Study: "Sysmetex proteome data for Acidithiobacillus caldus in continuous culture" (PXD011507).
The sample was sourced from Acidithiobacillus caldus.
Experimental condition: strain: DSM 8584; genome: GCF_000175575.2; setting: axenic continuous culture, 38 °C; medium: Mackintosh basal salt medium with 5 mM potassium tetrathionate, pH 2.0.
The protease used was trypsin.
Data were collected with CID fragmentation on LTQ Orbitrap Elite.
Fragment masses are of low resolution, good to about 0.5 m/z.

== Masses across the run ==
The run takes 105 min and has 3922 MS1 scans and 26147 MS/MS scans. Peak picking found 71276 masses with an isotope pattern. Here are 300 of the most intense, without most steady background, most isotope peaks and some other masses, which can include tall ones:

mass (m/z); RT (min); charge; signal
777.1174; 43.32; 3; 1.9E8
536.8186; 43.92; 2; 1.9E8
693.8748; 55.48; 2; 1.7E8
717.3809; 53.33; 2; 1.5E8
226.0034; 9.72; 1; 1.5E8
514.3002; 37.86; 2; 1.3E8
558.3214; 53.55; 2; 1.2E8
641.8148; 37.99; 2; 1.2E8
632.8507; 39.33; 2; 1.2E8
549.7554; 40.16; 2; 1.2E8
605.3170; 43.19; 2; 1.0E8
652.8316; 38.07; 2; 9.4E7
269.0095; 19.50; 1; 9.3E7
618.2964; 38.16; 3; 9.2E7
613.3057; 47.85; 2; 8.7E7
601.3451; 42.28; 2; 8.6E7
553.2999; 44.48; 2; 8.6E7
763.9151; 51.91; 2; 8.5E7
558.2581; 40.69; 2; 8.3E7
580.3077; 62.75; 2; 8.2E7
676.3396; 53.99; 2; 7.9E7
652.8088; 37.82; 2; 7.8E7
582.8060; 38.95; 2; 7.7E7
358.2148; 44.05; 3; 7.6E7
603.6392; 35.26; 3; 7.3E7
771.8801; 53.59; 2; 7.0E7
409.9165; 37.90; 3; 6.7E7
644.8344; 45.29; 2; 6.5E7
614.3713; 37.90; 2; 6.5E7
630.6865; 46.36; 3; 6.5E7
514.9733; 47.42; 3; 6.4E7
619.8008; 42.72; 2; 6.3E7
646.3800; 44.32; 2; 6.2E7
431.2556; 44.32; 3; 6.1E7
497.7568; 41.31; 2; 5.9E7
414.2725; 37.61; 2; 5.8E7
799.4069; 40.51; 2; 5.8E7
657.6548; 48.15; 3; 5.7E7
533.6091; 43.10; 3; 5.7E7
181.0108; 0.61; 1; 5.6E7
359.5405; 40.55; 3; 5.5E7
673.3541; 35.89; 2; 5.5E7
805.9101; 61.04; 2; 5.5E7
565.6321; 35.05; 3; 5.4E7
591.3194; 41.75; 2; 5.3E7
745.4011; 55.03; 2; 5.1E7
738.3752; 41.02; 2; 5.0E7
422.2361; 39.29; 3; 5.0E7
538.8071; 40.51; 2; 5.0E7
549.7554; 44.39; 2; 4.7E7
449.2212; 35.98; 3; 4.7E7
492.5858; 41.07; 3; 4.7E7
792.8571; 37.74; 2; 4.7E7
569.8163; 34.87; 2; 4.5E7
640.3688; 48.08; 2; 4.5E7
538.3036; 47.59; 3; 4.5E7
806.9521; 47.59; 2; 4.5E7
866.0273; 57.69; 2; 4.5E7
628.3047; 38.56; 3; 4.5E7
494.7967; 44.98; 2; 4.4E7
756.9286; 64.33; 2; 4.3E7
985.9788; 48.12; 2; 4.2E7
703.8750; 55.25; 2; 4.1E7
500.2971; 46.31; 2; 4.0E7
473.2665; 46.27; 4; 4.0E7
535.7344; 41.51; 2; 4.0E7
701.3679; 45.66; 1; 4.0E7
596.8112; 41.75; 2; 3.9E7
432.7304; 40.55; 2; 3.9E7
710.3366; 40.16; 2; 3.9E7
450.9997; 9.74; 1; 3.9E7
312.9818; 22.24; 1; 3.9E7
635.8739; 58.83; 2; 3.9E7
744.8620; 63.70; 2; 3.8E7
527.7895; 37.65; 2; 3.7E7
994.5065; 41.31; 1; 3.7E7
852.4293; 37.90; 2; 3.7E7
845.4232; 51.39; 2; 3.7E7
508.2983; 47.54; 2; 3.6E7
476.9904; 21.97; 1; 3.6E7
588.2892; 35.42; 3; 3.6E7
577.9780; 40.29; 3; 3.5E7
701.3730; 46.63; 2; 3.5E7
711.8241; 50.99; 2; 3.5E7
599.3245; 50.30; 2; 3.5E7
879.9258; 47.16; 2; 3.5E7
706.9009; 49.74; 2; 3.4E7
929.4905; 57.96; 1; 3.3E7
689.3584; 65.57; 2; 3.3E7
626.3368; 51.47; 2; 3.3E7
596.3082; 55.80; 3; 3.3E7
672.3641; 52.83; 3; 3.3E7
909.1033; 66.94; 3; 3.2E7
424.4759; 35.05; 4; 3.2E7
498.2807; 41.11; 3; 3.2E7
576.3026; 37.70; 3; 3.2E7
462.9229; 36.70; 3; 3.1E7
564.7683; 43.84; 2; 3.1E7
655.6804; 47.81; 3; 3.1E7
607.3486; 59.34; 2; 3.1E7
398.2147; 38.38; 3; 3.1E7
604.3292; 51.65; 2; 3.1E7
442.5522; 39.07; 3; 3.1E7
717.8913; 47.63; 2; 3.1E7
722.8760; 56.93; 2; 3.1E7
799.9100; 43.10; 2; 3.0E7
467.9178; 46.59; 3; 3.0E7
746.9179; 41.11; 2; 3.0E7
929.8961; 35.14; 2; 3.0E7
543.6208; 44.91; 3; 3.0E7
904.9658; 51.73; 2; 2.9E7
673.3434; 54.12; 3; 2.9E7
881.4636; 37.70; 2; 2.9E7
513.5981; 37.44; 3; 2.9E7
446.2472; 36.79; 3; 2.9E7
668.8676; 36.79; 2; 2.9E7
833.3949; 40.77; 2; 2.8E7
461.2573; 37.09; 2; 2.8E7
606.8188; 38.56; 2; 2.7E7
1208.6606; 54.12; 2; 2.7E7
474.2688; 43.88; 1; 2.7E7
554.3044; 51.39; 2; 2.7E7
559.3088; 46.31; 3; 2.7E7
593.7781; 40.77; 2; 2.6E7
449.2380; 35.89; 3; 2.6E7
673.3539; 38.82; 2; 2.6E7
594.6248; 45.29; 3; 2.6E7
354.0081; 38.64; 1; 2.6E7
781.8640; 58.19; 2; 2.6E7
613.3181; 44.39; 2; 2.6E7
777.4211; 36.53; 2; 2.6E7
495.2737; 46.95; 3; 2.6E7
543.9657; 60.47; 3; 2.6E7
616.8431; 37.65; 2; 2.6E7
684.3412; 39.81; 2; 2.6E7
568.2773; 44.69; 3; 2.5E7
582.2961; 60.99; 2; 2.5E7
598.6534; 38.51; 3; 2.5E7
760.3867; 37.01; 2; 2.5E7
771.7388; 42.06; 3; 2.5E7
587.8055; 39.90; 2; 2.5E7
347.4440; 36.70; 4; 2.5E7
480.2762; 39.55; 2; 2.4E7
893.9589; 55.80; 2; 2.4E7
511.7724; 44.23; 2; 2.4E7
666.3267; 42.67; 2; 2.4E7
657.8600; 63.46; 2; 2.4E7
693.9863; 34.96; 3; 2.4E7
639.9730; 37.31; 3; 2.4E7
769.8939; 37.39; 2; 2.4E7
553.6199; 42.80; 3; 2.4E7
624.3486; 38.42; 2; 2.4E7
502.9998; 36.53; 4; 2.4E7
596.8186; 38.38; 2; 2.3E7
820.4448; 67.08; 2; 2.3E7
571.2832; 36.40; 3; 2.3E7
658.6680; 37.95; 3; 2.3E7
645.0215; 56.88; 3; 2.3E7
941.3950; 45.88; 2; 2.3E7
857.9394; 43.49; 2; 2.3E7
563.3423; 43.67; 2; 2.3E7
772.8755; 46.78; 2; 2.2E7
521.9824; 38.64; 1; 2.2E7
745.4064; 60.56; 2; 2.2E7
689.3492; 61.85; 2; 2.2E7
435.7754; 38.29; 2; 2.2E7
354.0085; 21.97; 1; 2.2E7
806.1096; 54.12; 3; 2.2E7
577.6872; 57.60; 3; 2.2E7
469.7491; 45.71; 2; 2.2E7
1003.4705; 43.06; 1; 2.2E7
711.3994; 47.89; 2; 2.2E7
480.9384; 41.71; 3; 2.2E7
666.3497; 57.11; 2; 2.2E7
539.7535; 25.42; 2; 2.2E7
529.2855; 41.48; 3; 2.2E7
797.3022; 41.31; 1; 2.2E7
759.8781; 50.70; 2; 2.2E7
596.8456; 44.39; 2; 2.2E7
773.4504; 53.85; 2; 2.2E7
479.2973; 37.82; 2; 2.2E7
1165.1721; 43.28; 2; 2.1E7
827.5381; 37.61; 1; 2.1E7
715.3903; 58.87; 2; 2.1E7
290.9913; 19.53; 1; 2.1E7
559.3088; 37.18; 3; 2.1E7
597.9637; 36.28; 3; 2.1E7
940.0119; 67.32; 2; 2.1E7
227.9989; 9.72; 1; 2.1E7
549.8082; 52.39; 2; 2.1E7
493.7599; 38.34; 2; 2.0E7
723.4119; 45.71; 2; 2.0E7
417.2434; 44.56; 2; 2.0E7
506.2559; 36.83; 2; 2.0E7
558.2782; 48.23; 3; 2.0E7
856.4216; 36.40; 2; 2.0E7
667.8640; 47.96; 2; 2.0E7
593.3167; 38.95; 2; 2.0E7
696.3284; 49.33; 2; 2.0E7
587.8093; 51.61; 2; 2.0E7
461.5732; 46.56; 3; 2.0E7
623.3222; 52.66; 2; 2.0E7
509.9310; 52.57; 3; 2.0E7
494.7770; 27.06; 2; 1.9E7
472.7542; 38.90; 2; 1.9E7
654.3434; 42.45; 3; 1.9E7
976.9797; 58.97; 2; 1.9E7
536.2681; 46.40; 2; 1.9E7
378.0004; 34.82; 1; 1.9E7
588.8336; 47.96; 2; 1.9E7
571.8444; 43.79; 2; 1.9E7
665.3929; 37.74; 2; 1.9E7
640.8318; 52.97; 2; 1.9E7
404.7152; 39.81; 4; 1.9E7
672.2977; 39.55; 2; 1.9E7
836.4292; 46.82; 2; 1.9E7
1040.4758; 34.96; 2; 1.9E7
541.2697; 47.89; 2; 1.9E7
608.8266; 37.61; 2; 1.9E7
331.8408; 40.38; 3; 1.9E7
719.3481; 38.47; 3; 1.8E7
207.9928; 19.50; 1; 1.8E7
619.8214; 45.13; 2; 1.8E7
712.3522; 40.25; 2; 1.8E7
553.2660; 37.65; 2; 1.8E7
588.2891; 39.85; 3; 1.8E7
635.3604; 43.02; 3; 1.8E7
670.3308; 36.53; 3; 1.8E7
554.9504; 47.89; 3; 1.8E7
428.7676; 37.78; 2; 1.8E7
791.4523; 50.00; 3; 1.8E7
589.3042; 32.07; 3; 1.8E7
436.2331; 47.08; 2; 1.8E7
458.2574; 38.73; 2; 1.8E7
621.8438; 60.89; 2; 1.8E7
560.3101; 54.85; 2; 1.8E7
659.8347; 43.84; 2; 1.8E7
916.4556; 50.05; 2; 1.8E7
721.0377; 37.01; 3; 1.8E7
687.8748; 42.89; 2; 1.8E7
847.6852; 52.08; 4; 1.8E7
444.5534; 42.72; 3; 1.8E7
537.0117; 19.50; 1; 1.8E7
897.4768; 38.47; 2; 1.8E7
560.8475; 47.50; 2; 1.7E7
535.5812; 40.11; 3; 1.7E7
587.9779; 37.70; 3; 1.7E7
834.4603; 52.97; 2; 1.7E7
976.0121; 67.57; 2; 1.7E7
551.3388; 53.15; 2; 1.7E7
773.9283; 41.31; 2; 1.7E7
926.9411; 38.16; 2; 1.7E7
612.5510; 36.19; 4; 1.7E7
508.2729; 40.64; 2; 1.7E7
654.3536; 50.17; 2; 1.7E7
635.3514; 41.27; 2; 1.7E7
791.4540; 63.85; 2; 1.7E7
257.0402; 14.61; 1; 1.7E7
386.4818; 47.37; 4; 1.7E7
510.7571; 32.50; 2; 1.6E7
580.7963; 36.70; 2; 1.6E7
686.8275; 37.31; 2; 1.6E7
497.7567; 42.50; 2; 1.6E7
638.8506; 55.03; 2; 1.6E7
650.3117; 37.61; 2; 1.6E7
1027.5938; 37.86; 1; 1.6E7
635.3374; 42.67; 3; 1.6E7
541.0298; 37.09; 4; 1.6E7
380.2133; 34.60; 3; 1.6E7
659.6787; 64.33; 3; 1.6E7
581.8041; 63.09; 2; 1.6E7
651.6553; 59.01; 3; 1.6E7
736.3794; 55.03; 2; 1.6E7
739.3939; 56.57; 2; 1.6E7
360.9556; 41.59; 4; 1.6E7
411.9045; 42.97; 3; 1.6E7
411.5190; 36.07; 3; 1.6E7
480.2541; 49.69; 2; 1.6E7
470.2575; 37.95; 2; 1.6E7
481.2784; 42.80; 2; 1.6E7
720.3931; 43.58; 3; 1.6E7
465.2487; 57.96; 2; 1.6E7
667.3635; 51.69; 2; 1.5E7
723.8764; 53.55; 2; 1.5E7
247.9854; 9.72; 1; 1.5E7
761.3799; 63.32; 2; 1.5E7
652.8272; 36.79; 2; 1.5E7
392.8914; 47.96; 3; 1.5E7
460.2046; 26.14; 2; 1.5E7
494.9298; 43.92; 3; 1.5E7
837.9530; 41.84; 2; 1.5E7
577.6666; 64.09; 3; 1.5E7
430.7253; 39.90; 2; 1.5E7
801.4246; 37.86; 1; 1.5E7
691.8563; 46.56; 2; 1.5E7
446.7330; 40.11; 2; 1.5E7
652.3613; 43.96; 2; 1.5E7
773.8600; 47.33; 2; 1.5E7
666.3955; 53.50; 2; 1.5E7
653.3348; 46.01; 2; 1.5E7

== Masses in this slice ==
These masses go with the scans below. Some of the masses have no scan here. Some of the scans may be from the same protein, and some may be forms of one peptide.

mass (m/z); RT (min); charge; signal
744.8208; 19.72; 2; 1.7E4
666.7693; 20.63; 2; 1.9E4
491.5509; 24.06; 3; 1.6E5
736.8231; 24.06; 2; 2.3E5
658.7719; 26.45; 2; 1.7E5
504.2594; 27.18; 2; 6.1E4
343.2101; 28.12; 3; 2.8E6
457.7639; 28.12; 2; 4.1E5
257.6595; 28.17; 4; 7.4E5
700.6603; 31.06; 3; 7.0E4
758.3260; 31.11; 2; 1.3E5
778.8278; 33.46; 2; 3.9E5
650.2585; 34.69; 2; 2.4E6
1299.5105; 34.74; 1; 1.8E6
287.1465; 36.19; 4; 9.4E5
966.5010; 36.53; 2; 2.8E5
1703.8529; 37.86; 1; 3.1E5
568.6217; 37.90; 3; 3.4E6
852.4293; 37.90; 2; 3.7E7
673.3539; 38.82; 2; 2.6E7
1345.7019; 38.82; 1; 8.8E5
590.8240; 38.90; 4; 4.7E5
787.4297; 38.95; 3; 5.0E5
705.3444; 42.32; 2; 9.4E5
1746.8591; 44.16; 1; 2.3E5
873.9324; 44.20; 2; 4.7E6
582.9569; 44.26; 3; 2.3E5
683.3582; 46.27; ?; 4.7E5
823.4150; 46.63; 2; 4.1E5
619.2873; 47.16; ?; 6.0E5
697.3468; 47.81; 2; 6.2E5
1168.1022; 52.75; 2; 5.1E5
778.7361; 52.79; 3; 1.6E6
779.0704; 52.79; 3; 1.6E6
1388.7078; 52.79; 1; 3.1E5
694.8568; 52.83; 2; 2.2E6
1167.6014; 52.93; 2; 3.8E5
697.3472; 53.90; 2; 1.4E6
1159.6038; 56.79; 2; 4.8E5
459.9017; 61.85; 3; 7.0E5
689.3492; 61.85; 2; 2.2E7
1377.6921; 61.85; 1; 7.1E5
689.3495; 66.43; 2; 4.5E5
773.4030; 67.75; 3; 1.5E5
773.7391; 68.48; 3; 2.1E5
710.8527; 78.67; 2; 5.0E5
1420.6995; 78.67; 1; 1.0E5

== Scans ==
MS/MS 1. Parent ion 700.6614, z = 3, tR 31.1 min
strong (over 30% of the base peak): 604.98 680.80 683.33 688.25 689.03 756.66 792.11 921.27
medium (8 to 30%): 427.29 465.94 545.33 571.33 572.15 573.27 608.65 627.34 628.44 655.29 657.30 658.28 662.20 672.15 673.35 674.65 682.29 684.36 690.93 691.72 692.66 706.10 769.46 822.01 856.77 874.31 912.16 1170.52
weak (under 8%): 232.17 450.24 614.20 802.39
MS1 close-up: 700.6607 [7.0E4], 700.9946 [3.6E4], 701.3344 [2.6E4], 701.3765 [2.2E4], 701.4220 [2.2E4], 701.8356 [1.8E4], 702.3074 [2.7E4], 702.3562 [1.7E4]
ID: QMEEATSDYDKEKLQER (confident, 99%)
What each peak is:
- 232.17: a2
- 465.94: y7²⁺
- 545.33: y4
- 571.33: y14³⁺ or b5-H2O
- 604.98: y9²⁺
- 614.20: y15³⁺
- 658.28: y16³⁺
- 662.20: y10²⁺ or a6
- 672.15: b6-H2O
- 673.35: y5
- 706.10: y11²⁺
- 756.66: y12²⁺
- 769.46: b13-H2O²⁺
- 792.11: y13²⁺
- 802.39: y6
- 856.77: y14²⁺
- 874.31: b8-H2O
- 912.16: y15-H2O²⁺
- 921.27: y15²⁺
- 1170.52: b10

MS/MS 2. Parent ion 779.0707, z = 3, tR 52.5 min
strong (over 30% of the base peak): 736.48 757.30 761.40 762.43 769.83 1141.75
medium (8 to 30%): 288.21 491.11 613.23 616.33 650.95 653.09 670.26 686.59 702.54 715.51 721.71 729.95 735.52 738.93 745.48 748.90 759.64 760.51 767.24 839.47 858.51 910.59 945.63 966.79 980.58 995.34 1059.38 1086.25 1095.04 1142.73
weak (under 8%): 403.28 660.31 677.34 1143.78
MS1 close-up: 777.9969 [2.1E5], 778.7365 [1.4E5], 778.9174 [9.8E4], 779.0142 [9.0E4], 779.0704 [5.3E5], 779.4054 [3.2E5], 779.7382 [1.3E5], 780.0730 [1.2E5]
ID: VISEEVGM[Oxidation]KLESASLNDLGQAK with an M+1 precursor (probable, 90%)
What each peak is:
- 403.28: y4
- 616.33: b11²⁺
- 650.95: b12-H2O²⁺
- 660.31: b12²⁺
- 686.59: b13-H2O²⁺
- 729.95: b14-H2O²⁺
- 738.93: b14²⁺
- 745.48: y7
- 839.47: y16²⁺
- 858.51: y8
- 945.63: y9
- 966.79: b18²⁺
- 995.34: b19²⁺
- 1059.38: b20²⁺
- 1095.04: b21²⁺

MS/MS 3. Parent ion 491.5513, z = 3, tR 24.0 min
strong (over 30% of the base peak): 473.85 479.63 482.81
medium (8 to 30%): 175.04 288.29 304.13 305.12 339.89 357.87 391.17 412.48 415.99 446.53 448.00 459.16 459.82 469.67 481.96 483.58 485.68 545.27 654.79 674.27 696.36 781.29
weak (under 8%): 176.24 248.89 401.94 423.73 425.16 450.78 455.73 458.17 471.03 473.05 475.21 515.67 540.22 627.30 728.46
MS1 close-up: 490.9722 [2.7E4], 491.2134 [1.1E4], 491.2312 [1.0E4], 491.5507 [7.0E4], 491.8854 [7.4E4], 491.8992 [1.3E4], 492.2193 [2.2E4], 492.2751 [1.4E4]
ID: RQMEEATSDYDK (confident, 99%)
What each peak is:
- 423.73: b7²⁺
- 425.16: y3
- 455.73: y8-H2O²⁺
- 458.17: b8-H2O²⁺
- 485.68: parent-H2O³⁺
- 515.67: b9-H2O²⁺
- 540.22: y4
- 545.27: b4
- 627.30: y5
- 654.79: b11-H2O²⁺
- 674.27: b5

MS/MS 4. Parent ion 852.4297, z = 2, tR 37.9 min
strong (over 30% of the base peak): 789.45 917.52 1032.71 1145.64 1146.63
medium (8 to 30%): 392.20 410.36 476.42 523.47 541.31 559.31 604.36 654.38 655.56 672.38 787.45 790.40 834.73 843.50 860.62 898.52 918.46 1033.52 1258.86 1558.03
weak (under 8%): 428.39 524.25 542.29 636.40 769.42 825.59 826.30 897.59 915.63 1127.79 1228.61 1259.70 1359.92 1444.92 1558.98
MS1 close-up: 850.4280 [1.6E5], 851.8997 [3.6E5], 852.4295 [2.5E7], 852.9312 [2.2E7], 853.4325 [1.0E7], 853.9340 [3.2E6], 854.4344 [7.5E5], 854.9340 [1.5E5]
ID: ENTTIIDGAGQQSEIK (confident, 99%)
What each peak is:
- 428.39: b4-H2O
- 476.42: y4
- 541.31: b5-H2O
- 559.31: b5
- 604.36: y5
- 654.38: b6-H2O
- 672.38: b6
- 769.42: b7-H2O
- 787.45: b7
- 789.45: y7
- 790.40: y7 isotope
- 826.30: b8-H2O
- 860.62: y8
- 897.59: b9-H2O
- 898.52: b9-NH3
- 915.63: b9
- 917.52: y9
- 918.46: y9 isotope
- 1032.71: y10
- 1033.52: y10 isotope
- 1145.64: y11
- 1146.63: y11 isotope
- 1228.61: b12
- 1258.86: y12
- 1259.70: y12 isotope
- 1359.92: y13

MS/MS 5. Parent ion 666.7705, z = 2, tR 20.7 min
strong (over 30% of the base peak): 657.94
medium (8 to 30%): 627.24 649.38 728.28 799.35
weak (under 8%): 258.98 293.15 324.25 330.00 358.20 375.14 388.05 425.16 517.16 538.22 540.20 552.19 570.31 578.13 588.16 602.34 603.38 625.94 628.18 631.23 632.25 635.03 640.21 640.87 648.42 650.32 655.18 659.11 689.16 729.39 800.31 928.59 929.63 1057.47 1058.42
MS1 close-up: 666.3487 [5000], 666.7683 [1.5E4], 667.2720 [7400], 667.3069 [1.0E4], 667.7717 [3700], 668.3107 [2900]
Compared with scan 3, the neutral mass is about 140.11 Da lighter. The peaks in common include that scan's y3, y4 and y5.
ID: QM[Oxidation]EEATSDYDK (confident, 99%)
What each peak is:
- 258.98: b2-NH3
- 388.05: b3-NH3
- 425.16: y3
- 517.16: b4-NH3
- 540.20: y4
- 588.16: b5-NH3
- 627.24: y5
- 628.18: y5 isotope
- 657.94: parent-H2O²⁺
- 689.16: b6-NH3
- 728.28: y6
- 729.39: y6 isotope
- 799.35: y7
- 800.31: y7 isotope
- 1057.47: y9
- 1058.42: y9 isotope

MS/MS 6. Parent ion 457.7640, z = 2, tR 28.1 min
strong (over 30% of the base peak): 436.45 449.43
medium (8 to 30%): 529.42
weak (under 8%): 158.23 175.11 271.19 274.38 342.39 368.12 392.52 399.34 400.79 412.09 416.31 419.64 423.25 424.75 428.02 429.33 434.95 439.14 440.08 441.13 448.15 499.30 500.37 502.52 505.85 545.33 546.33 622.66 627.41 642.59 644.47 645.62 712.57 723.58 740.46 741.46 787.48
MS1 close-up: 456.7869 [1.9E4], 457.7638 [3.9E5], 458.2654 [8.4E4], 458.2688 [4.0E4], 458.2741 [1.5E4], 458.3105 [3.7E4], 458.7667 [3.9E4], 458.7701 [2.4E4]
ID: [Carbamyl]-ARVEQIR (likely, 80%)
What each peak is:
- 175.11: y1
- 342.39: a3
- 416.31: y3
- 499.30: b4
- 500.37: b4 isotope
- 545.33: y4
- 644.47: y5
- 645.62: y5 isotope
- 740.46: b6
- 741.46: b6 isotope

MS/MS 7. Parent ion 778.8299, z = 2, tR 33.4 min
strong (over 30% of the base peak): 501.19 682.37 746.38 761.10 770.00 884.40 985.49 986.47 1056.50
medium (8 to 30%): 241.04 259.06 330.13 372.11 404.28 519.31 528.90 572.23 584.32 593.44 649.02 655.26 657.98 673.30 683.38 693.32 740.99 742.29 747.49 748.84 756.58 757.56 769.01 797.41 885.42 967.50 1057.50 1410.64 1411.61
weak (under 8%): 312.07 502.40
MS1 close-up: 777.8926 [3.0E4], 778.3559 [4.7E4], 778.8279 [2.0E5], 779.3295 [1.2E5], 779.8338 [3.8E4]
ID: [Gln->pyro-Glu]-QMEEATSDYDKEK (confident, 99%)
What each peak is:
- 259.06: y2-NH3
- 372.11: b3
- 404.28: y3
- 501.19: b4
- 519.31: y4
- 528.90: y9²⁺
- 572.23: b5
- 584.32: y10-H2O²⁺
- 593.44: y10²⁺
- 649.02: y11-H2O²⁺
- 655.26: b6-H2O
- 657.98: y11²⁺
- 673.30: b6
- 682.37: y5
- 683.38: y5 isotope
- 742.29: b7-H2O
- 770.00: parent-H2O²⁺
- 797.41: y6
- 884.40: y7
- 885.42: y7 isotope
- 967.50: y8-H2O
- 985.49: y8
- 986.47: y8 isotope
- 1056.50: y9
- 1057.50: y9 isotope
- 1410.64: b12
- 1411.61: b12 isotope

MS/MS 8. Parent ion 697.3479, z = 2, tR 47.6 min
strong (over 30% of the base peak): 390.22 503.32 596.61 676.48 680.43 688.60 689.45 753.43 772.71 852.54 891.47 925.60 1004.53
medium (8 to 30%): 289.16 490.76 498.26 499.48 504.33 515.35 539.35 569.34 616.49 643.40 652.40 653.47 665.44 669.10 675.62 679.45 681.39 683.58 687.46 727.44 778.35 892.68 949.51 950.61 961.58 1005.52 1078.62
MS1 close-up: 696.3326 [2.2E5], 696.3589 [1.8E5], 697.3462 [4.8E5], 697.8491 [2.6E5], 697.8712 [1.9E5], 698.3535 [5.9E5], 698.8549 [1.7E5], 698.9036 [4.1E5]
ID: AMLEDM[Oxidation]AILTGGR (confident, 99%)
What each peak is:
- 289.16: y3
- 390.22: y4
- 503.32: y5
- 504.33: y5 isotope
- 596.61: y11²⁺
- 616.49: y6
- 687.46: y7
- 688.60: parent-H2O²⁺
- 778.35: b7
- 891.47: b8
- 949.51: y9
- 950.61: y9 isotope
- 1004.53: b9
- 1005.52: b9 isotope
- 1078.62: y10

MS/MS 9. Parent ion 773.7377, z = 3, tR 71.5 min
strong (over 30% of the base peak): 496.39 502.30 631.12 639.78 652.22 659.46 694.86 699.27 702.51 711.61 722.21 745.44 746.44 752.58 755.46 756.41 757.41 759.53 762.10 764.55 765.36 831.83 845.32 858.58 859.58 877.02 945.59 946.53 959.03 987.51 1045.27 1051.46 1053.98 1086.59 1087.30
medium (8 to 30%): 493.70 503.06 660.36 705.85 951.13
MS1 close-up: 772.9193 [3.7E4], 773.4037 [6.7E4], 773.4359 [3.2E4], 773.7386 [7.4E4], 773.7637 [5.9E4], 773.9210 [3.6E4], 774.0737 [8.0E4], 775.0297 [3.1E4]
ID: VISEEVGMKLESASLN[Deamidated]DLGQAK (probable, 85%)
What each peak is:
- 631.12: y6 or y18³⁺
- 652.22: b12²⁺
- 831.83: y16²⁺
- 845.32: b8 or b16²⁺
- 859.58: y8
- 959.03: b18²⁺
- 987.51: b19²⁺
- 1051.46: b20²⁺
- 1053.98: y20²⁺
- 1086.59: b10
- 1087.30: b21²⁺

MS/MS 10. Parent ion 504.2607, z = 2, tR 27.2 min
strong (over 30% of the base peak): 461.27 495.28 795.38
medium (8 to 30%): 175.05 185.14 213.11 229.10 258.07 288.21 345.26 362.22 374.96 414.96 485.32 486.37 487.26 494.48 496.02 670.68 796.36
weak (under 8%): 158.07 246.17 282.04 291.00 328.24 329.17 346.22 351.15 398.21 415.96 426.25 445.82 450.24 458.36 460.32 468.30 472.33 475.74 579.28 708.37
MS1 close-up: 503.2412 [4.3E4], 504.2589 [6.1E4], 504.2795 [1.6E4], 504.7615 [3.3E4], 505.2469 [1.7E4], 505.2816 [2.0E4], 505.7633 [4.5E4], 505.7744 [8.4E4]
ID: VISEEVGM[Oxidation]K (confident, 99%)
What each peak is:
- 185.14: a2
- 213.11: b2
- 282.04: b3-H2O
- 351.15: y3
- 398.21: y7²⁺
- 450.24: y4
- 495.28: parent-H2O²⁺
- 579.28: y5
- 708.37: y6
- 795.38: y7
- 796.36: y7 isotope

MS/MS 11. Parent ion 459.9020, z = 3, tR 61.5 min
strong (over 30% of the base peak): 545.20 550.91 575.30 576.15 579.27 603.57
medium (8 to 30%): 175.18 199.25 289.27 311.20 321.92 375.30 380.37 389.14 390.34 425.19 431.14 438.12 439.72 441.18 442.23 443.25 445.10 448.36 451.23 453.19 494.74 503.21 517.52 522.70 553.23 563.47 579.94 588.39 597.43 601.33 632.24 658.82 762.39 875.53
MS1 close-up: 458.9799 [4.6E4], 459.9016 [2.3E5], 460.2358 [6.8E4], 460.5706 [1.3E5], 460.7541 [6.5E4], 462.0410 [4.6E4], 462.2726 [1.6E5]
Compared with scan 8, this peptide measures about 16.00 Da lighter. Recurring here: that scan's y3, y4 and y5. Shifted by that mass, divided by the ion's charge: that scan's b7 to 762.39, b8 to 875.53, y11²⁺ to 588.39.
ID: AMLEDMAILTGGR (confident, 99%)
What each peak is:
- 175.18: y1
- 289.27: y3
- 390.34: y4
- 445.10: b4
- 494.74: b9²⁺
- 503.21: y5
- 545.20: b10²⁺
- 588.39: y11²⁺
- 762.39: b7
- 875.53: b8

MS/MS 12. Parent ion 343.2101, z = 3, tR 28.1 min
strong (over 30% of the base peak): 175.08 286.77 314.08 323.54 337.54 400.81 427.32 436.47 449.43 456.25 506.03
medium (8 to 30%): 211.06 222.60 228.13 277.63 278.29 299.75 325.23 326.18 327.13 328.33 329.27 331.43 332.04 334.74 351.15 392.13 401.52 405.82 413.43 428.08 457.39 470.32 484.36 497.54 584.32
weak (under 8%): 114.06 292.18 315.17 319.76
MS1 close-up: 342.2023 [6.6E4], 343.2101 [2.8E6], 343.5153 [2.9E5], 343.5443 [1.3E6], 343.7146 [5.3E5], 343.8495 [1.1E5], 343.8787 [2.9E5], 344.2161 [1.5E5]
ID: ARVEQIRR (confident, 99%)
What each peak is:
- 175.08: y1
- 222.60: y3²⁺
- 228.13: b2
- 286.77: y4²⁺
- 319.76: y7³⁺
- 327.13: b3
- 337.54: parent-H2O³⁺
- 351.15: y5²⁺
- 400.81: y6²⁺
- 427.32: b7²⁺
- 456.25: b4
- 457.39: b4 isotope
- 584.32: b5

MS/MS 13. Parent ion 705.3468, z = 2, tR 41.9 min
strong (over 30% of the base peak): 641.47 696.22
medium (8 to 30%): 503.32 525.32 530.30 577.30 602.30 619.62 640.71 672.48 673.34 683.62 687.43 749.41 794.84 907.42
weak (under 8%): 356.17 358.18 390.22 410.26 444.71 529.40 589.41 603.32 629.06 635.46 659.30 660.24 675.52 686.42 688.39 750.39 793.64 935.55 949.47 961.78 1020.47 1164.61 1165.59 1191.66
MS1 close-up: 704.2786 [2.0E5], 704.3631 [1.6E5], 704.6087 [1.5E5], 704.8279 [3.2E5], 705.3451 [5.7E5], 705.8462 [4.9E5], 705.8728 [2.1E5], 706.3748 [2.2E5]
Compared with scan 8, this peptide measures about 16.00 Da heavier. Shared peaks include scan 8's y4, y5, y7 and y9. Moved by the same mass: that scan's b8 to 907.42, b9 to 1020.47.
ID: AM[Oxidation]LEDM[Oxidation]AILTGGR (probable, 90%)
What each peak is:
- 390.22: y4
- 503.32: y5
- 687.43: y7
- 688.39: y7 isotope
- 696.22: parent-H2O²⁺
- 907.42: b8
- 949.47: y9
- 1020.47: b9
- 1191.66: y11

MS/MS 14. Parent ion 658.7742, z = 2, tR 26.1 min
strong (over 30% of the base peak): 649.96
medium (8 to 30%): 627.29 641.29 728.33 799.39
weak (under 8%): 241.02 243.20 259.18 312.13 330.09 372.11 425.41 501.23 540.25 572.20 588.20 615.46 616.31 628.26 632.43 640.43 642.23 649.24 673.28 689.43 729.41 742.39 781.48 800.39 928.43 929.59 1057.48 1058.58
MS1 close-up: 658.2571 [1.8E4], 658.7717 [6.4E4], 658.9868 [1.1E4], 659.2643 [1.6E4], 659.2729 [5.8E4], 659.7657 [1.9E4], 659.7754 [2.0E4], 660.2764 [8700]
Against scan 5, the neutral mass is about 15.99 Da lighter. The peaks in common include scan 5's y3, y4, y5, y6, y7 and y9.
ID: QMEEATSDYDK (confident, 99%)
What each peak is:
- 372.11: b3-NH3
- 425.41: y3
- 501.23: b4-NH3
- 540.25: y4
- 572.20: b5-NH3
- 627.29: y5
- 628.26: y5 isotope
- 649.96: parent-H2O²⁺
- 673.28: b6-NH3
- 728.33: y6
- 729.41: y6 isotope
- 799.39: y7
- 800.39: y7 isotope
- 928.43: y8
- 929.59: y8 isotope
- 1057.48: y9
- 1058.58: y9 isotope

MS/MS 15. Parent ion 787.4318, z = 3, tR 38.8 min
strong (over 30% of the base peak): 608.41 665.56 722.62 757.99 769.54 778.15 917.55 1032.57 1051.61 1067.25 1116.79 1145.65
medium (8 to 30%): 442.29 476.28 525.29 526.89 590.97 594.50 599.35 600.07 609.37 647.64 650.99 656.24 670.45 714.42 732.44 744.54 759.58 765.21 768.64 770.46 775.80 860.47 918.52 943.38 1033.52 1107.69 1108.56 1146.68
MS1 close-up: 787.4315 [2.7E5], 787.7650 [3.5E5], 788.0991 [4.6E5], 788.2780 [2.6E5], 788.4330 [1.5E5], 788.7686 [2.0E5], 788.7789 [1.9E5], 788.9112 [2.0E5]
Against scan 4, this peptide measures about 656.43 Da heavier. The peaks in common include that scan's y4, y8, y9, y10 and y11.
ID: KVTISKENTTIIDGAGQQSEIK (probable, 90%)
What each peak is:
- 442.29: b4
- 476.28: y4
- 608.41: b11²⁺
- 714.42: y6-H2O
- 722.62: b13²⁺
- 732.44: y6
- 769.54: b7-NH3
- 770.46: b7-NH3 isotope
- 860.47: y8
- 917.55: y9
- 918.52: y9 isotope
- 943.38: b18²⁺
- 1032.57: y10
- 1033.52: y10 isotope
- 1067.25: y20²⁺
- 1107.69: b21²⁺ or y21-H2O²⁺
- 1116.79: y21²⁺
- 1145.65: y11
- 1146.68: y11 isotope

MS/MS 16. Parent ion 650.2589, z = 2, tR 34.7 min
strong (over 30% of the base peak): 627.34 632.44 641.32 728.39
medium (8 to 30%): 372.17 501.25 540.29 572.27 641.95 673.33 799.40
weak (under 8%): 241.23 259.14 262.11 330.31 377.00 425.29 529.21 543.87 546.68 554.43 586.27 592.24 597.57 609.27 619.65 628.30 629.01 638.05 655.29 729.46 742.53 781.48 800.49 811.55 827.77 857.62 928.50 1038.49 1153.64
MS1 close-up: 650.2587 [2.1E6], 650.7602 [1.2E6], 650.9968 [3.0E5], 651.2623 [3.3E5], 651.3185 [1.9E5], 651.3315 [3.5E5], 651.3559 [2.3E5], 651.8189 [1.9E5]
Against scan 14, the neutral mass is about 17.03 Da lighter. Recurring here: scan 14's y3, y4, y5, y6, y7 and y8.
ID: [Gln->pyro-Glu]-QMEEATSDYDK (confident, 99%)
What each peak is:
- 262.11: y2
- 372.17: b3
- 425.29: y3
- 501.25: b4
- 529.21: y9²⁺
- 540.29: y4
- 572.27: b5
- 609.27: y5-H2O
- 627.34: y5
- 628.30: y5 isotope
- 641.32: parent-H2O²⁺
- 655.29: b6-H2O
- 673.33: b6
- 728.39: y6
- 729.46: y6 isotope
- 781.48: y7-H2O
- 799.40: y7
- 800.49: y7 isotope
- 928.50: y8
- 1038.49: b9

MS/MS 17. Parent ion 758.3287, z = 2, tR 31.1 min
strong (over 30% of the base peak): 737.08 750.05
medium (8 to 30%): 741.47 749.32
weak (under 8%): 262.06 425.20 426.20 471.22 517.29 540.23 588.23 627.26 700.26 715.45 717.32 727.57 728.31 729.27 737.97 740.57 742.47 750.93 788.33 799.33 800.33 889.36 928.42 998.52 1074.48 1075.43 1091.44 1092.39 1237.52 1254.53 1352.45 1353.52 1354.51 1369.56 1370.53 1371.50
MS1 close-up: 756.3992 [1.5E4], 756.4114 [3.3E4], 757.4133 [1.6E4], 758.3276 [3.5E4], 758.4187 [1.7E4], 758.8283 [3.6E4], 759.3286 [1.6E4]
Relative to scan 3, this peptide measures about 43.01 Da heavier. Recurring here: scan 3's y3, y4 and y5. Moved by the same mass: that scan's b4 to 588.23, b5 to 717.32.
ID: [Carbamyl]-RQMEEATSDYDK (likely, 70%)
What each peak is:
- 425.20: y3
- 426.20: y3 isotope
- 540.23: y4
- 588.23: b4
- 627.26: y5
- 700.26: b5-NH3
- 717.32: b5
- 728.31: y6
- 729.27: y6 isotope
- 749.32: parent-H2O²⁺
- 788.33: b6
- 799.33: y7
- 800.33: y7 isotope
- 889.36: b7
- 928.42: y8
- 1074.48: b9-NH3
- 1075.43: b9-NH3 isotope
- 1091.44: b9
- 1092.39: b9 isotope
- 1237.52: b10-NH3
- 1254.53: b10
- 1352.45: b11-NH3
- 1353.52: b11-NH3 isotope
- 1369.56: b11
- 1370.53: b11 isotope

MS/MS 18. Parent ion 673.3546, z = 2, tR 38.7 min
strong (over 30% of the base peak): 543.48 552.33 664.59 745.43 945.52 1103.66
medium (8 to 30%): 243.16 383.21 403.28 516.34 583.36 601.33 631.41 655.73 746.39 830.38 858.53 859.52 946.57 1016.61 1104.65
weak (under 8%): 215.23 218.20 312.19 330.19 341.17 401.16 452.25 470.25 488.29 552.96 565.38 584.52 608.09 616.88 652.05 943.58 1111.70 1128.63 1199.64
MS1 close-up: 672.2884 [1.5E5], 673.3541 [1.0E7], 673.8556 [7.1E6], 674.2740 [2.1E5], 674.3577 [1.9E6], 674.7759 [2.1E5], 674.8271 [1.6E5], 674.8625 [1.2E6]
ID: LESASLNDLGQAK (confident, 99%)
What each peak is:
- 215.23: a2
- 218.20: y2
- 243.16: b2
- 312.19: b3-H2O
- 330.19: b3
- 383.21: b4-H2O
- 401.16: b4
- 403.28: y4
- 470.25: b5-H2O
- 488.29: b5
- 516.34: y5
- 543.48: y11-H2O²⁺
- 552.33: y11²⁺
- 583.36: b6-H2O
- 584.52: b6-H2O isotope
- 601.33: b6
- 616.88: y12²⁺
- 631.41: y6
- 664.59: parent-H2O²⁺
- 745.43: y7
- 746.39: y7 isotope
- 830.38: b8
- 858.53: y8
- 859.52: y8 isotope
- 943.58: b9
- 945.52: y9
- 946.57: y9 isotope
- 1016.61: y10
- 1103.66: y11
- 1104.65: y11 isotope
- 1111.70: b11-NH3
- 1128.63: b11
- 1199.64: b12

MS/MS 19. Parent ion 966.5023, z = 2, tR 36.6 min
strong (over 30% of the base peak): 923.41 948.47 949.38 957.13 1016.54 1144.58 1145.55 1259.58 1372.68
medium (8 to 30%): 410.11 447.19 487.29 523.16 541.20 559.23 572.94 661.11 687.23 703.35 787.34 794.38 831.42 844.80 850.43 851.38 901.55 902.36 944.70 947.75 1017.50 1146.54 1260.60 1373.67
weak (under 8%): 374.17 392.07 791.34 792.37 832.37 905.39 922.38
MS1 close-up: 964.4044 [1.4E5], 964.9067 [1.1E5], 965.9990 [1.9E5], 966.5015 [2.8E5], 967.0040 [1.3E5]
ID: ENTTIIDGAGQQSEIKAR with an M+1 precursor (confident, 99%)
What each peak is:
- 374.17: y3
- 487.29: y4
- 541.20: b5-H2O
- 559.23: b5
- 572.94: y11²⁺
- 703.35: y6
- 787.34: b7
- 794.38: y15²⁺
- 831.42: y7
- 832.37: y7 isotope
- 901.55: y17²⁺
- 957.13: parent-H2O²⁺
- 1016.54: y9
- 1017.50: y9 isotope
- 1144.58: y11
- 1145.55: y11 isotope
- 1259.58: y12
- 1260.60: y12 isotope
- 1372.68: y13
- 1373.67: y13 isotope

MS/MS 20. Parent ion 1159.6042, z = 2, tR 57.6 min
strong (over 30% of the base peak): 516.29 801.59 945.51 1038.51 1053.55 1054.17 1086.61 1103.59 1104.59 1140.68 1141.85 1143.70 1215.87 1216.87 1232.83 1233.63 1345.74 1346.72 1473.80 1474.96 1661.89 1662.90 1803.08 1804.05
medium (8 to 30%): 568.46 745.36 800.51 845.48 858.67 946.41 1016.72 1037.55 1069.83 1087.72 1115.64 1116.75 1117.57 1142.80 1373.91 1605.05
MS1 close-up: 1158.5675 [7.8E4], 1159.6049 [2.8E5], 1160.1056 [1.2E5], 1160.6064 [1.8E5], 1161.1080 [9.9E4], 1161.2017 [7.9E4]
Relative to scan 18, the neutral mass is about 972.50 Da heavier. Recurring here: scan 18's y5, y7, y8, y9, y10 and y11. Shifted by that mass: that scan's b4 to 1373.91 (b13 here).
ID: VISEEVGMKLESASLNDLGQAK (confident, 99%)
What each peak is:
- 516.29: y5
- 745.36: y7
- 845.48: b8
- 858.67: y8
- 945.51: y9
- 946.41: y9 isotope
- 1016.72: y10
- 1053.55: y20²⁺
- 1086.61: b10
- 1087.72: b10 isotope
- 1103.59: y11
- 1104.59: y11 isotope
- 1232.83: y12
- 1345.74: y13
- 1346.72: y13 isotope
- 1373.91: b13
- 1473.80: y14
- 1474.96: y14 isotope
- 1605.05: y15
- 1661.89: y16
- 1662.90: y16 isotope

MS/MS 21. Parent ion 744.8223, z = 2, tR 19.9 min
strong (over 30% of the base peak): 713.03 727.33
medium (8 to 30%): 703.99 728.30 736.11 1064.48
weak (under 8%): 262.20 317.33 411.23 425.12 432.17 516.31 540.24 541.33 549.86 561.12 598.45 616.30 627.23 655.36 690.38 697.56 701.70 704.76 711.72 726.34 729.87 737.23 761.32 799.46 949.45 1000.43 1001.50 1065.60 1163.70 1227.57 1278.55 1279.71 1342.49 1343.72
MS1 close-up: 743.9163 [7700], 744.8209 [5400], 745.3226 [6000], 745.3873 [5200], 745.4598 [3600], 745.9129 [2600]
Relative to scan 3, the neutral mass is about 16.00 Da heavier. Shared peaks include that scan's y3, y4 and y5. Moved by the same mass: that scan's b5 to 690.38.
ID: RQM[Oxidation]EEATSDYDK (confident, 99%)
What each peak is:
- 262.20: y2
- 425.12: y3
- 432.17: b3
- 540.24: y4
- 627.23: y5
- 690.38: b5
- 736.11: parent-H2O²⁺
- 761.32: b6
- 799.46: y7
- 949.45: b8
- 1064.48: b9
- 1065.60: b9 isotope
- 1227.57: b10
- 1342.49: b11

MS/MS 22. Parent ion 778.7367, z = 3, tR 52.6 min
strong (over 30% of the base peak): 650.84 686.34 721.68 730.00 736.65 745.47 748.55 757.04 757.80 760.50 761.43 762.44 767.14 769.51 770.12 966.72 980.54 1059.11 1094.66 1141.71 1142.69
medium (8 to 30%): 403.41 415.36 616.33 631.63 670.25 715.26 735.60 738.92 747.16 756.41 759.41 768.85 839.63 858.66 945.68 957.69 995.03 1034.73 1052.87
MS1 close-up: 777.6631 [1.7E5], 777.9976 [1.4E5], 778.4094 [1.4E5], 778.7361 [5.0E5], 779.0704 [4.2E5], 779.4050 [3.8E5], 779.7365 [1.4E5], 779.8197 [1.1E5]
Against scan 20, this peptide measures about 15.99 Da heavier. The peaks in common include scan 20's y7, y8 and y9.
ID: VISEEVGM[Oxidation]KLESASLNDLGQAK (probable, 90%)
What each peak is:
- 403.41: y4
- 616.33: b11²⁺
- 738.92: b14²⁺
- 745.47: y7
- 839.63: y16²⁺
- 858.66: y8
- 945.68: y9
- 957.69: b18-H2O²⁺
- 966.72: b18²⁺
- 995.03: b19²⁺
- 1059.11: b20²⁺
- 1094.66: b21²⁺

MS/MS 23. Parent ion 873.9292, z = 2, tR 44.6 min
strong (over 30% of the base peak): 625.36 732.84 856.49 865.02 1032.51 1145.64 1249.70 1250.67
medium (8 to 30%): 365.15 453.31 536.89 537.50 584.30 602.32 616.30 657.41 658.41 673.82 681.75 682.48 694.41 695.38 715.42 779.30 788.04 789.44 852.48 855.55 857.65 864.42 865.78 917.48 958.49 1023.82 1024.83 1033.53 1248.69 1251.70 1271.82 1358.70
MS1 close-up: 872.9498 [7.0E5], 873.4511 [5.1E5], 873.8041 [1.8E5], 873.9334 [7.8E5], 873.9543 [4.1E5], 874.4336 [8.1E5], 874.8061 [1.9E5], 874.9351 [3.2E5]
Against scan 4, this peptide measures about 43.00 Da heavier. The peaks in common include that scan's y7, y9, y10 and y11. Shifted by that mass: scan 4's b5 to 602.32, b6 to 715.42, b9 to 958.49.
ID: [Carbamyl]-ENTTIIDGAGQQSEIK (probable, 85%)
What each peak is:
- 584.30: b5-H2O
- 602.32: b5
- 715.42: b6
- 788.04: y15²⁺
- 789.44: y7
- 865.02: parent-H2O²⁺
- 917.48: y9
- 958.49: b9
- 1032.51: y10
- 1033.53: y10 isotope
- 1145.64: y11
- 1358.70: b13

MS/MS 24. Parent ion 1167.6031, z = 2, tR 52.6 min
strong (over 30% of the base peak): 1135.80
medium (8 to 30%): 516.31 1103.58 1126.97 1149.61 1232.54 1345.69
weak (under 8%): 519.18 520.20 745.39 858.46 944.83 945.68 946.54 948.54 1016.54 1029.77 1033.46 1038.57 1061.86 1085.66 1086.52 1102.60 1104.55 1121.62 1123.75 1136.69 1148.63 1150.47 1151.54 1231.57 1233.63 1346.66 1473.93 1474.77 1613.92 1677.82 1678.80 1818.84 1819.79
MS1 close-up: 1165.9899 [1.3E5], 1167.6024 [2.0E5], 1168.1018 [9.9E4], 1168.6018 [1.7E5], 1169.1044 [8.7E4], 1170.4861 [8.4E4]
Same neutral mass as scan 22, in a different charge state and at about the same time. Recurring here: that scan's y7, y8 and y9.
ID: VISEEVGM[Oxidation]KLESASLNDLGQAK (confident, 99%)
What each peak is:
- 516.31: y5
- 745.39: y7
- 858.46: y8
- 945.68: y9
- 946.54: y9 isotope
- 1016.54: y10
- 1102.60: b10
- 1103.58: y11
- 1104.55: y11 isotope
- 1231.57: b11
- 1232.54: y12
- 1233.63: y12 isotope
- 1345.69: y13
- 1346.66: y13 isotope
- 1473.93: y14
- 1474.77: y14 isotope
- 1677.82: y16
- 1678.80: y16 isotope
- 1818.84: b17
- 1819.79: b17 isotope

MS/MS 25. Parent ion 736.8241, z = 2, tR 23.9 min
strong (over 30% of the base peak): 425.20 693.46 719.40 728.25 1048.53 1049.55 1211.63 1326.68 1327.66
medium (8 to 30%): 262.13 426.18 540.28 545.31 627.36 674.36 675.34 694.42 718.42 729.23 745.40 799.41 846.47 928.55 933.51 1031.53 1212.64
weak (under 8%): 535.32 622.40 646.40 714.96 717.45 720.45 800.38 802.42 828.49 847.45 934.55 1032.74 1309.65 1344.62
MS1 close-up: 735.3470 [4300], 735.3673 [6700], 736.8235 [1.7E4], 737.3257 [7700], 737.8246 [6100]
Same neutral mass as scan 3, at another charge and at about the same time. The peaks in common include that scan's b4, b5, y3, y4 and y5.
ID: RQMEEATSDYDK (confident, 99%)
What each peak is:
- 262.13: y2
- 425.20: y3
- 426.18: y3 isotope
- 540.28: y4
- 545.31: b4
- 627.36: y5
- 646.40: a5
- 674.36: b5
- 675.34: b5 isotope
- 717.45: a6
- 745.40: b6
- 799.41: y7
- 800.38: y7 isotope
- 828.49: b7-H2O
- 846.47: b7
- 847.45: b7 isotope
- 928.55: y8
- 933.51: b8
- 934.55: b8 isotope
- 1031.53: b9-NH3
- 1048.53: b9
- 1049.55: b9 isotope
- 1211.63: b10
- 1212.64: b10 isotope
- 1309.65: b11-NH3
- 1326.68: b11
- 1327.66: b11 isotope

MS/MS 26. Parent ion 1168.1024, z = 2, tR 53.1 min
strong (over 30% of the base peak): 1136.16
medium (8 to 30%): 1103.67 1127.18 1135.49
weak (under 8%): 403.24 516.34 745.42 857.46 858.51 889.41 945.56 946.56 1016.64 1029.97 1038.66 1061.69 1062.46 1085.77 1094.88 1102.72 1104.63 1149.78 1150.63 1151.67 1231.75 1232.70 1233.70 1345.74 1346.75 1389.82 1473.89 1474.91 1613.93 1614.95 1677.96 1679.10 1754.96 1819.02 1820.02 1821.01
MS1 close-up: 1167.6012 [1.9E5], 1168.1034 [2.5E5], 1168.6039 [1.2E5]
ID: VISEEVGM[Oxidation]KLESASLNDLGQAK with an M+1 precursor (confident, 99%)
What each peak is:
- 403.24: y4
- 516.34: y5
- 745.42: y7
- 858.51: y8
- 945.56: y9
- 946.56: y9 isotope
- 1016.64: y10
- 1061.69: y20²⁺
- 1102.72: b10
- 1103.67: y11
- 1104.63: y11 isotope
- 1231.75: b11
- 1232.70: y12
- 1233.70: y12 isotope
- 1345.74: y13
- 1346.75: y13 isotope
- 1389.82: b13
- 1473.89: y14
- 1474.91: y14 isotope
- 1677.96: y16
- 1679.10: y16 isotope
- 1819.02: b17
- 1820.02: b17 isotope

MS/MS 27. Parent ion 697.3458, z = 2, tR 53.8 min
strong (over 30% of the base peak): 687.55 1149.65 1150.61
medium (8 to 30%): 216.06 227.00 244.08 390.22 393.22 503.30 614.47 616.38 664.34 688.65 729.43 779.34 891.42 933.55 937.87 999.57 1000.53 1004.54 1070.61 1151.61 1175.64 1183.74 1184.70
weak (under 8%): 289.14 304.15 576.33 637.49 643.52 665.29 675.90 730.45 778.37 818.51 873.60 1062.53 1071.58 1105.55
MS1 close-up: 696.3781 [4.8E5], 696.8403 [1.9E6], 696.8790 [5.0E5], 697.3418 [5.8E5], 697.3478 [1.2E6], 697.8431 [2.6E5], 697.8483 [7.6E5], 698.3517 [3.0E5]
Same precursor as scan 8, but 6 min later. A modification may sit on another residue here, which would move the fragments between the two sites. Shared peaks include that scan's b7, b8, b9, y3, y4, y5, y6 and y7.
ID: AM[Oxidation]LEDMAILTGGR (confident, 99%)
What each peak is:
- 289.14: y3
- 304.15: a3
- 390.22: y4
- 503.30: y5
- 576.33: b5
- 616.38: y6
- 687.55: y7
- 778.37: b7
- 818.51: y8
- 873.60: b8-H2O
- 891.42: b8
- 933.55: y9
- 1004.54: b9
- 1062.53: y10
- 1105.55: b10
- 1175.64: y11

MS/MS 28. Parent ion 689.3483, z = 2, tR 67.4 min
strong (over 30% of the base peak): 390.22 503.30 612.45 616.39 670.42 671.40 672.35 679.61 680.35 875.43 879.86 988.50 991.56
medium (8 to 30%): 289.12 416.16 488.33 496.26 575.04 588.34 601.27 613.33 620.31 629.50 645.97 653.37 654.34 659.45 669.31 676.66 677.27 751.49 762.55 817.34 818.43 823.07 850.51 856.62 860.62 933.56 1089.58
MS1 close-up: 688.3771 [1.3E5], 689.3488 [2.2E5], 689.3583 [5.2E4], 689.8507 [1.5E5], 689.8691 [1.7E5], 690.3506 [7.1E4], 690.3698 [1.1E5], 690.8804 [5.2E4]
Same neutral mass as scan 11, at another charge, but 6 min later. Shared peaks include scan 11's b8, y3, y4, y5 and y11²⁺.
ID: AMLEDMAILTGGR (confident, 99%)
What each peak is:
- 289.12: y3
- 390.22: y4
- 503.30: y5
- 588.34: y11²⁺
- 616.39: y6
- 670.42: y7-NH3
- 680.35: parent-H2O²⁺
- 818.43: y8
- 875.43: b8
- 933.56: y9
- 988.50: b9
- 1089.58: b10

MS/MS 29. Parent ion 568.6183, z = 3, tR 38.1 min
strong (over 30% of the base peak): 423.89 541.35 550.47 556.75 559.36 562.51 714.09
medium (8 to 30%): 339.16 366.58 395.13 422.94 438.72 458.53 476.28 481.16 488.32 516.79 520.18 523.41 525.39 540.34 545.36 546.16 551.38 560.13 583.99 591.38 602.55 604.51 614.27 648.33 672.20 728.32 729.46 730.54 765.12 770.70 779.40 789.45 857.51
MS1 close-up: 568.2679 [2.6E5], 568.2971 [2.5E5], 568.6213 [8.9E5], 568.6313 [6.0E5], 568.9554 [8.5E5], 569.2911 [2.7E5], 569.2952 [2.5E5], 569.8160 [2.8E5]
The same neutral mass as scan 4, in a different charge state and at about the same time. Shared peaks include scan 4's b5, y4, y5 and y7.
ID: ENTTIIDGAGQQSEIK (probable, 90%)
What each peak is:
- 422.94: b8²⁺
- 458.53: b9²⁺
- 476.28: y4
- 516.79: y10²⁺
- 541.35: b5-H2O
- 559.36: b5
- 604.51: y5
- 714.09: b14-H2O²⁺
- 789.45: y7

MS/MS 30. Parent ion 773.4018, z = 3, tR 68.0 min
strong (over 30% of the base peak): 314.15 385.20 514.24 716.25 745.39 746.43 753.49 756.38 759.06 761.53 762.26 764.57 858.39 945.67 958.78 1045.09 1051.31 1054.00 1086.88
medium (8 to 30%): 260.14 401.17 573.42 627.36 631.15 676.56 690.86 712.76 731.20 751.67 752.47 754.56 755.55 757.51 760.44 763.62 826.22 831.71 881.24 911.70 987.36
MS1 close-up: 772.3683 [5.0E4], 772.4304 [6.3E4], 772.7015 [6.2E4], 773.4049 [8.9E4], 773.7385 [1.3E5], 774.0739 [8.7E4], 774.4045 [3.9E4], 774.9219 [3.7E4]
The same neutral mass as scan 20, in a different charge state, but 10 min later. The peaks in common include scan 20's y7, y8 and y20²⁺.
ID: VISEEVGMKLESASLNDLGQAK (confident, 99%)
What each peak is:
- 385.20: y4-H2O
- 401.17: a4
- 631.15: y6
- 731.20: b14²⁺
- 745.39: y7
- 746.43: y7 isotope
- 831.71: y16²⁺
- 858.39: y8
- 881.24: y17²⁺
- 945.67: y18²⁺ or y9
- 958.78: b18²⁺
- 987.36: b19²⁺
- 1051.31: b20²⁺
- 1054.00: y20²⁺
- 1086.88: b21²⁺

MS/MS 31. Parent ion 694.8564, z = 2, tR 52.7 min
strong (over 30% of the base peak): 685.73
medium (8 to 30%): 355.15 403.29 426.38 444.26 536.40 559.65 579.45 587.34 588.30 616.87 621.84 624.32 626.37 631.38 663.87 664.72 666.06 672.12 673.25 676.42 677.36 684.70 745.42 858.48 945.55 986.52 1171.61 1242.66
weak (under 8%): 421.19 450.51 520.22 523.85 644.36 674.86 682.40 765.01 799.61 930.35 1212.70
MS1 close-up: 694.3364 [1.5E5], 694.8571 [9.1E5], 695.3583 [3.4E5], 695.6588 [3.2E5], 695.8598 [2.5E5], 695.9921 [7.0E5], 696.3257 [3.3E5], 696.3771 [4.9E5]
Compared with scan 18, the neutral mass is about 43.00 Da heavier. Recurring here: that scan's y4, y6, y7, y8, y9 and y12²⁺. Moved by the same mass: that scan's b4 to 444.26, b6 to 644.36, b9 to 986.52, b11 to 1171.61, b12 to 1242.66.
ID: [Carbamyl]-LESASLNDLGQAK (probable, 85%)
What each peak is:
- 355.15: b3-H2O
- 403.29: y4
- 426.38: b4-H2O
- 444.26: b4
- 616.87: y12²⁺
- 626.37: b6-H2O
- 631.38: y6
- 644.36: b6
- 685.73: parent-H2O²⁺
- 745.42: y7
- 858.48: y8
- 945.55: y9
- 986.52: b9
- 1171.61: b11
- 1242.66: b12

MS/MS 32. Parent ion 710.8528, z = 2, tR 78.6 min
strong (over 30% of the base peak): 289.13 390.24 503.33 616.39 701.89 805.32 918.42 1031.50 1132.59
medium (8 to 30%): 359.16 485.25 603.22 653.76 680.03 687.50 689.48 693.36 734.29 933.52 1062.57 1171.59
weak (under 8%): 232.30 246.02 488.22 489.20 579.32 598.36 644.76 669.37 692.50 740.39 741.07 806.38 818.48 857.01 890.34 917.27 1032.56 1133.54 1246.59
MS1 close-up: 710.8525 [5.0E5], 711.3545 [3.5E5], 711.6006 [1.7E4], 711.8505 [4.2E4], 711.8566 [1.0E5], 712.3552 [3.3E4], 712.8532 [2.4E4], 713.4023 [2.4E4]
Against scan 11, this peptide measures about 43.01 Da heavier. The peaks in common include scan 11's y3, y4 and y5. Shifted by that mass: that scan's b4 to 488.22, b7 to 805.32, b8 to 918.42.
ID: [Carbamyl]-AMLEDMAILTGGR (probable, 90%)
What each peak is:
- 232.30: y2
- 246.02: b2
- 289.13: y3
- 359.16: b3
- 390.24: y4
- 485.25: y5-H2O
- 488.22: b4
- 503.33: y5
- 579.32: y11-H2O²⁺
- 598.36: y6-H2O
- 603.22: b5
- 616.39: y6
- 653.76: y12²⁺
- 669.37: y7-H2O
- 687.50: y7
- 701.89: parent-H2O²⁺
- 734.29: b6
- 805.32: b7
- 806.38: b7 isotope
- 818.48: y8
- 890.34: a8
- 918.42: b8
- 933.52: y9
- 1031.50: b9
- 1032.56: b9 isotope
- 1062.57: y10
- 1132.59: b10
- 1133.54: b10 isotope
- 1171.59: b11-H2O
- 1246.59: b12

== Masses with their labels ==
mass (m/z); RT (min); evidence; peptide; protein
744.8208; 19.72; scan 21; RQM[Oxidation]EEATSDYDK; groEL
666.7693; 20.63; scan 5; QM[Oxidation]EEATSDYDK; groEL
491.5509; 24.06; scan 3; RQMEEATSDYDK; groEL
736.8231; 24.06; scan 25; RQMEEATSDYDK; groEL
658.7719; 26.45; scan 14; QMEEATSDYDK; groEL
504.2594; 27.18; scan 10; VISEEVGM[Oxidation]K; groEL
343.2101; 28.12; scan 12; ARVEQIRR; groEL
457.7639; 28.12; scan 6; [Carbamyl]-ARVEQIR (uncertain); groEL, if the peptide is right
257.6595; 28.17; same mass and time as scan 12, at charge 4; ARVEQIRR; groEL
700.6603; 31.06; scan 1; QMEEATSDYDKEKLQER; groEL
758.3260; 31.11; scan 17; [Carbamyl]-RQMEEATSDYDK (uncertain); groEL, if the peptide is right
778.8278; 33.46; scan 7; [Gln->pyro-Glu]-QMEEATSDYDKEK; groEL
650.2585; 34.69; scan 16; [Gln->pyro-Glu]-QMEEATSDYDK; groEL
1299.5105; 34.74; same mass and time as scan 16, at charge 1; [Gln->pyro-Glu]-QMEEATSDYDK; groEL
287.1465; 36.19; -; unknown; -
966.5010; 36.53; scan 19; ENTTIIDGAGQQSEIKAR with an M+1 precursor; groEL
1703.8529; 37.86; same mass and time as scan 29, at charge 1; ENTTIIDGAGQQSEIK; groEL
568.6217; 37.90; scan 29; ENTTIIDGAGQQSEIK; groEL
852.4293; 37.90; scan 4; ENTTIIDGAGQQSEIK; groEL
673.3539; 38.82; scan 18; LESASLNDLGQAK; groEL
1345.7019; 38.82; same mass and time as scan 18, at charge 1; LESASLNDLGQAK; groEL
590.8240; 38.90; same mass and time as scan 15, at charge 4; KVTISKENTTIIDGAGQQSEIK; groEL
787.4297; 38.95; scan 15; KVTISKENTTIIDGAGQQSEIK; groEL
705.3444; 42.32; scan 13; AM[Oxidation]LEDM[Oxidation]AILTGGR; groEL
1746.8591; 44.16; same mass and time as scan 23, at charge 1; [Carbamyl]-ENTTIIDGAGQQSEIK; groEL
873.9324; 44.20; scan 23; [Carbamyl]-ENTTIIDGAGQQSEIK; groEL
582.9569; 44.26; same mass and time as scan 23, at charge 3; [Carbamyl]-ENTTIIDGAGQQSEIK; groEL
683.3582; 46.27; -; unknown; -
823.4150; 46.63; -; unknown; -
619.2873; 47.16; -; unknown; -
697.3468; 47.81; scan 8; AMLEDM[Oxidation]AILTGGR; groEL
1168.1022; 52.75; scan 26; VISEEVGM[Oxidation]KLESASLNDLGQAK with an M+1 precursor; groEL
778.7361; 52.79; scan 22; VISEEVGM[Oxidation]KLESASLNDLGQAK; groEL
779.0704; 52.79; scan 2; VISEEVGM[Oxidation]KLESASLNDLGQAK with an M+1 precursor; groEL
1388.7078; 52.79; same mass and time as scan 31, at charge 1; [Carbamyl]-LESASLNDLGQAK; groEL
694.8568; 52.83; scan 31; [Carbamyl]-LESASLNDLGQAK; groEL
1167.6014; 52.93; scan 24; VISEEVGM[Oxidation]KLESASLNDLGQAK; groEL
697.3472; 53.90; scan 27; AM[Oxidation]LEDMAILTGGR; groEL
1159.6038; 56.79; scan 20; VISEEVGMKLESASLNDLGQAK; groEL
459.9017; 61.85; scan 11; AMLEDMAILTGGR; groEL
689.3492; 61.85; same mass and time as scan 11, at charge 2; AMLEDMAILTGGR; groEL
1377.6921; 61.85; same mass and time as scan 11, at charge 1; AMLEDMAILTGGR; groEL
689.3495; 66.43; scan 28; AMLEDMAILTGGR; groEL
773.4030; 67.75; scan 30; VISEEVGMKLESASLNDLGQAK; groEL
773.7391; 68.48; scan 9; VISEEVGMKLESASLN[Deamidated]DLGQAK; groEL
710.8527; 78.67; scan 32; [Carbamyl]-AMLEDMAILTGGR; groEL
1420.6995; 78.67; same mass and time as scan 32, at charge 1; [Carbamyl]-AMLEDMAILTGGR; groEL

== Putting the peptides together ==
- Scans 1, 2, 3, 4, 5, 7, 8, 9, 10, 11, 12, 13, 14, 15, 16, 18, 19, 20, 21, 22, 23, 24, 25, 26, 27, 28, 29, 30, 31 and 32: 12 peptides of Chaperonin GroEL (groEL, A0A1E7YW66). These scans cover residues 287-368 of its 549 residues. Scans 6 and 17 may belong here too.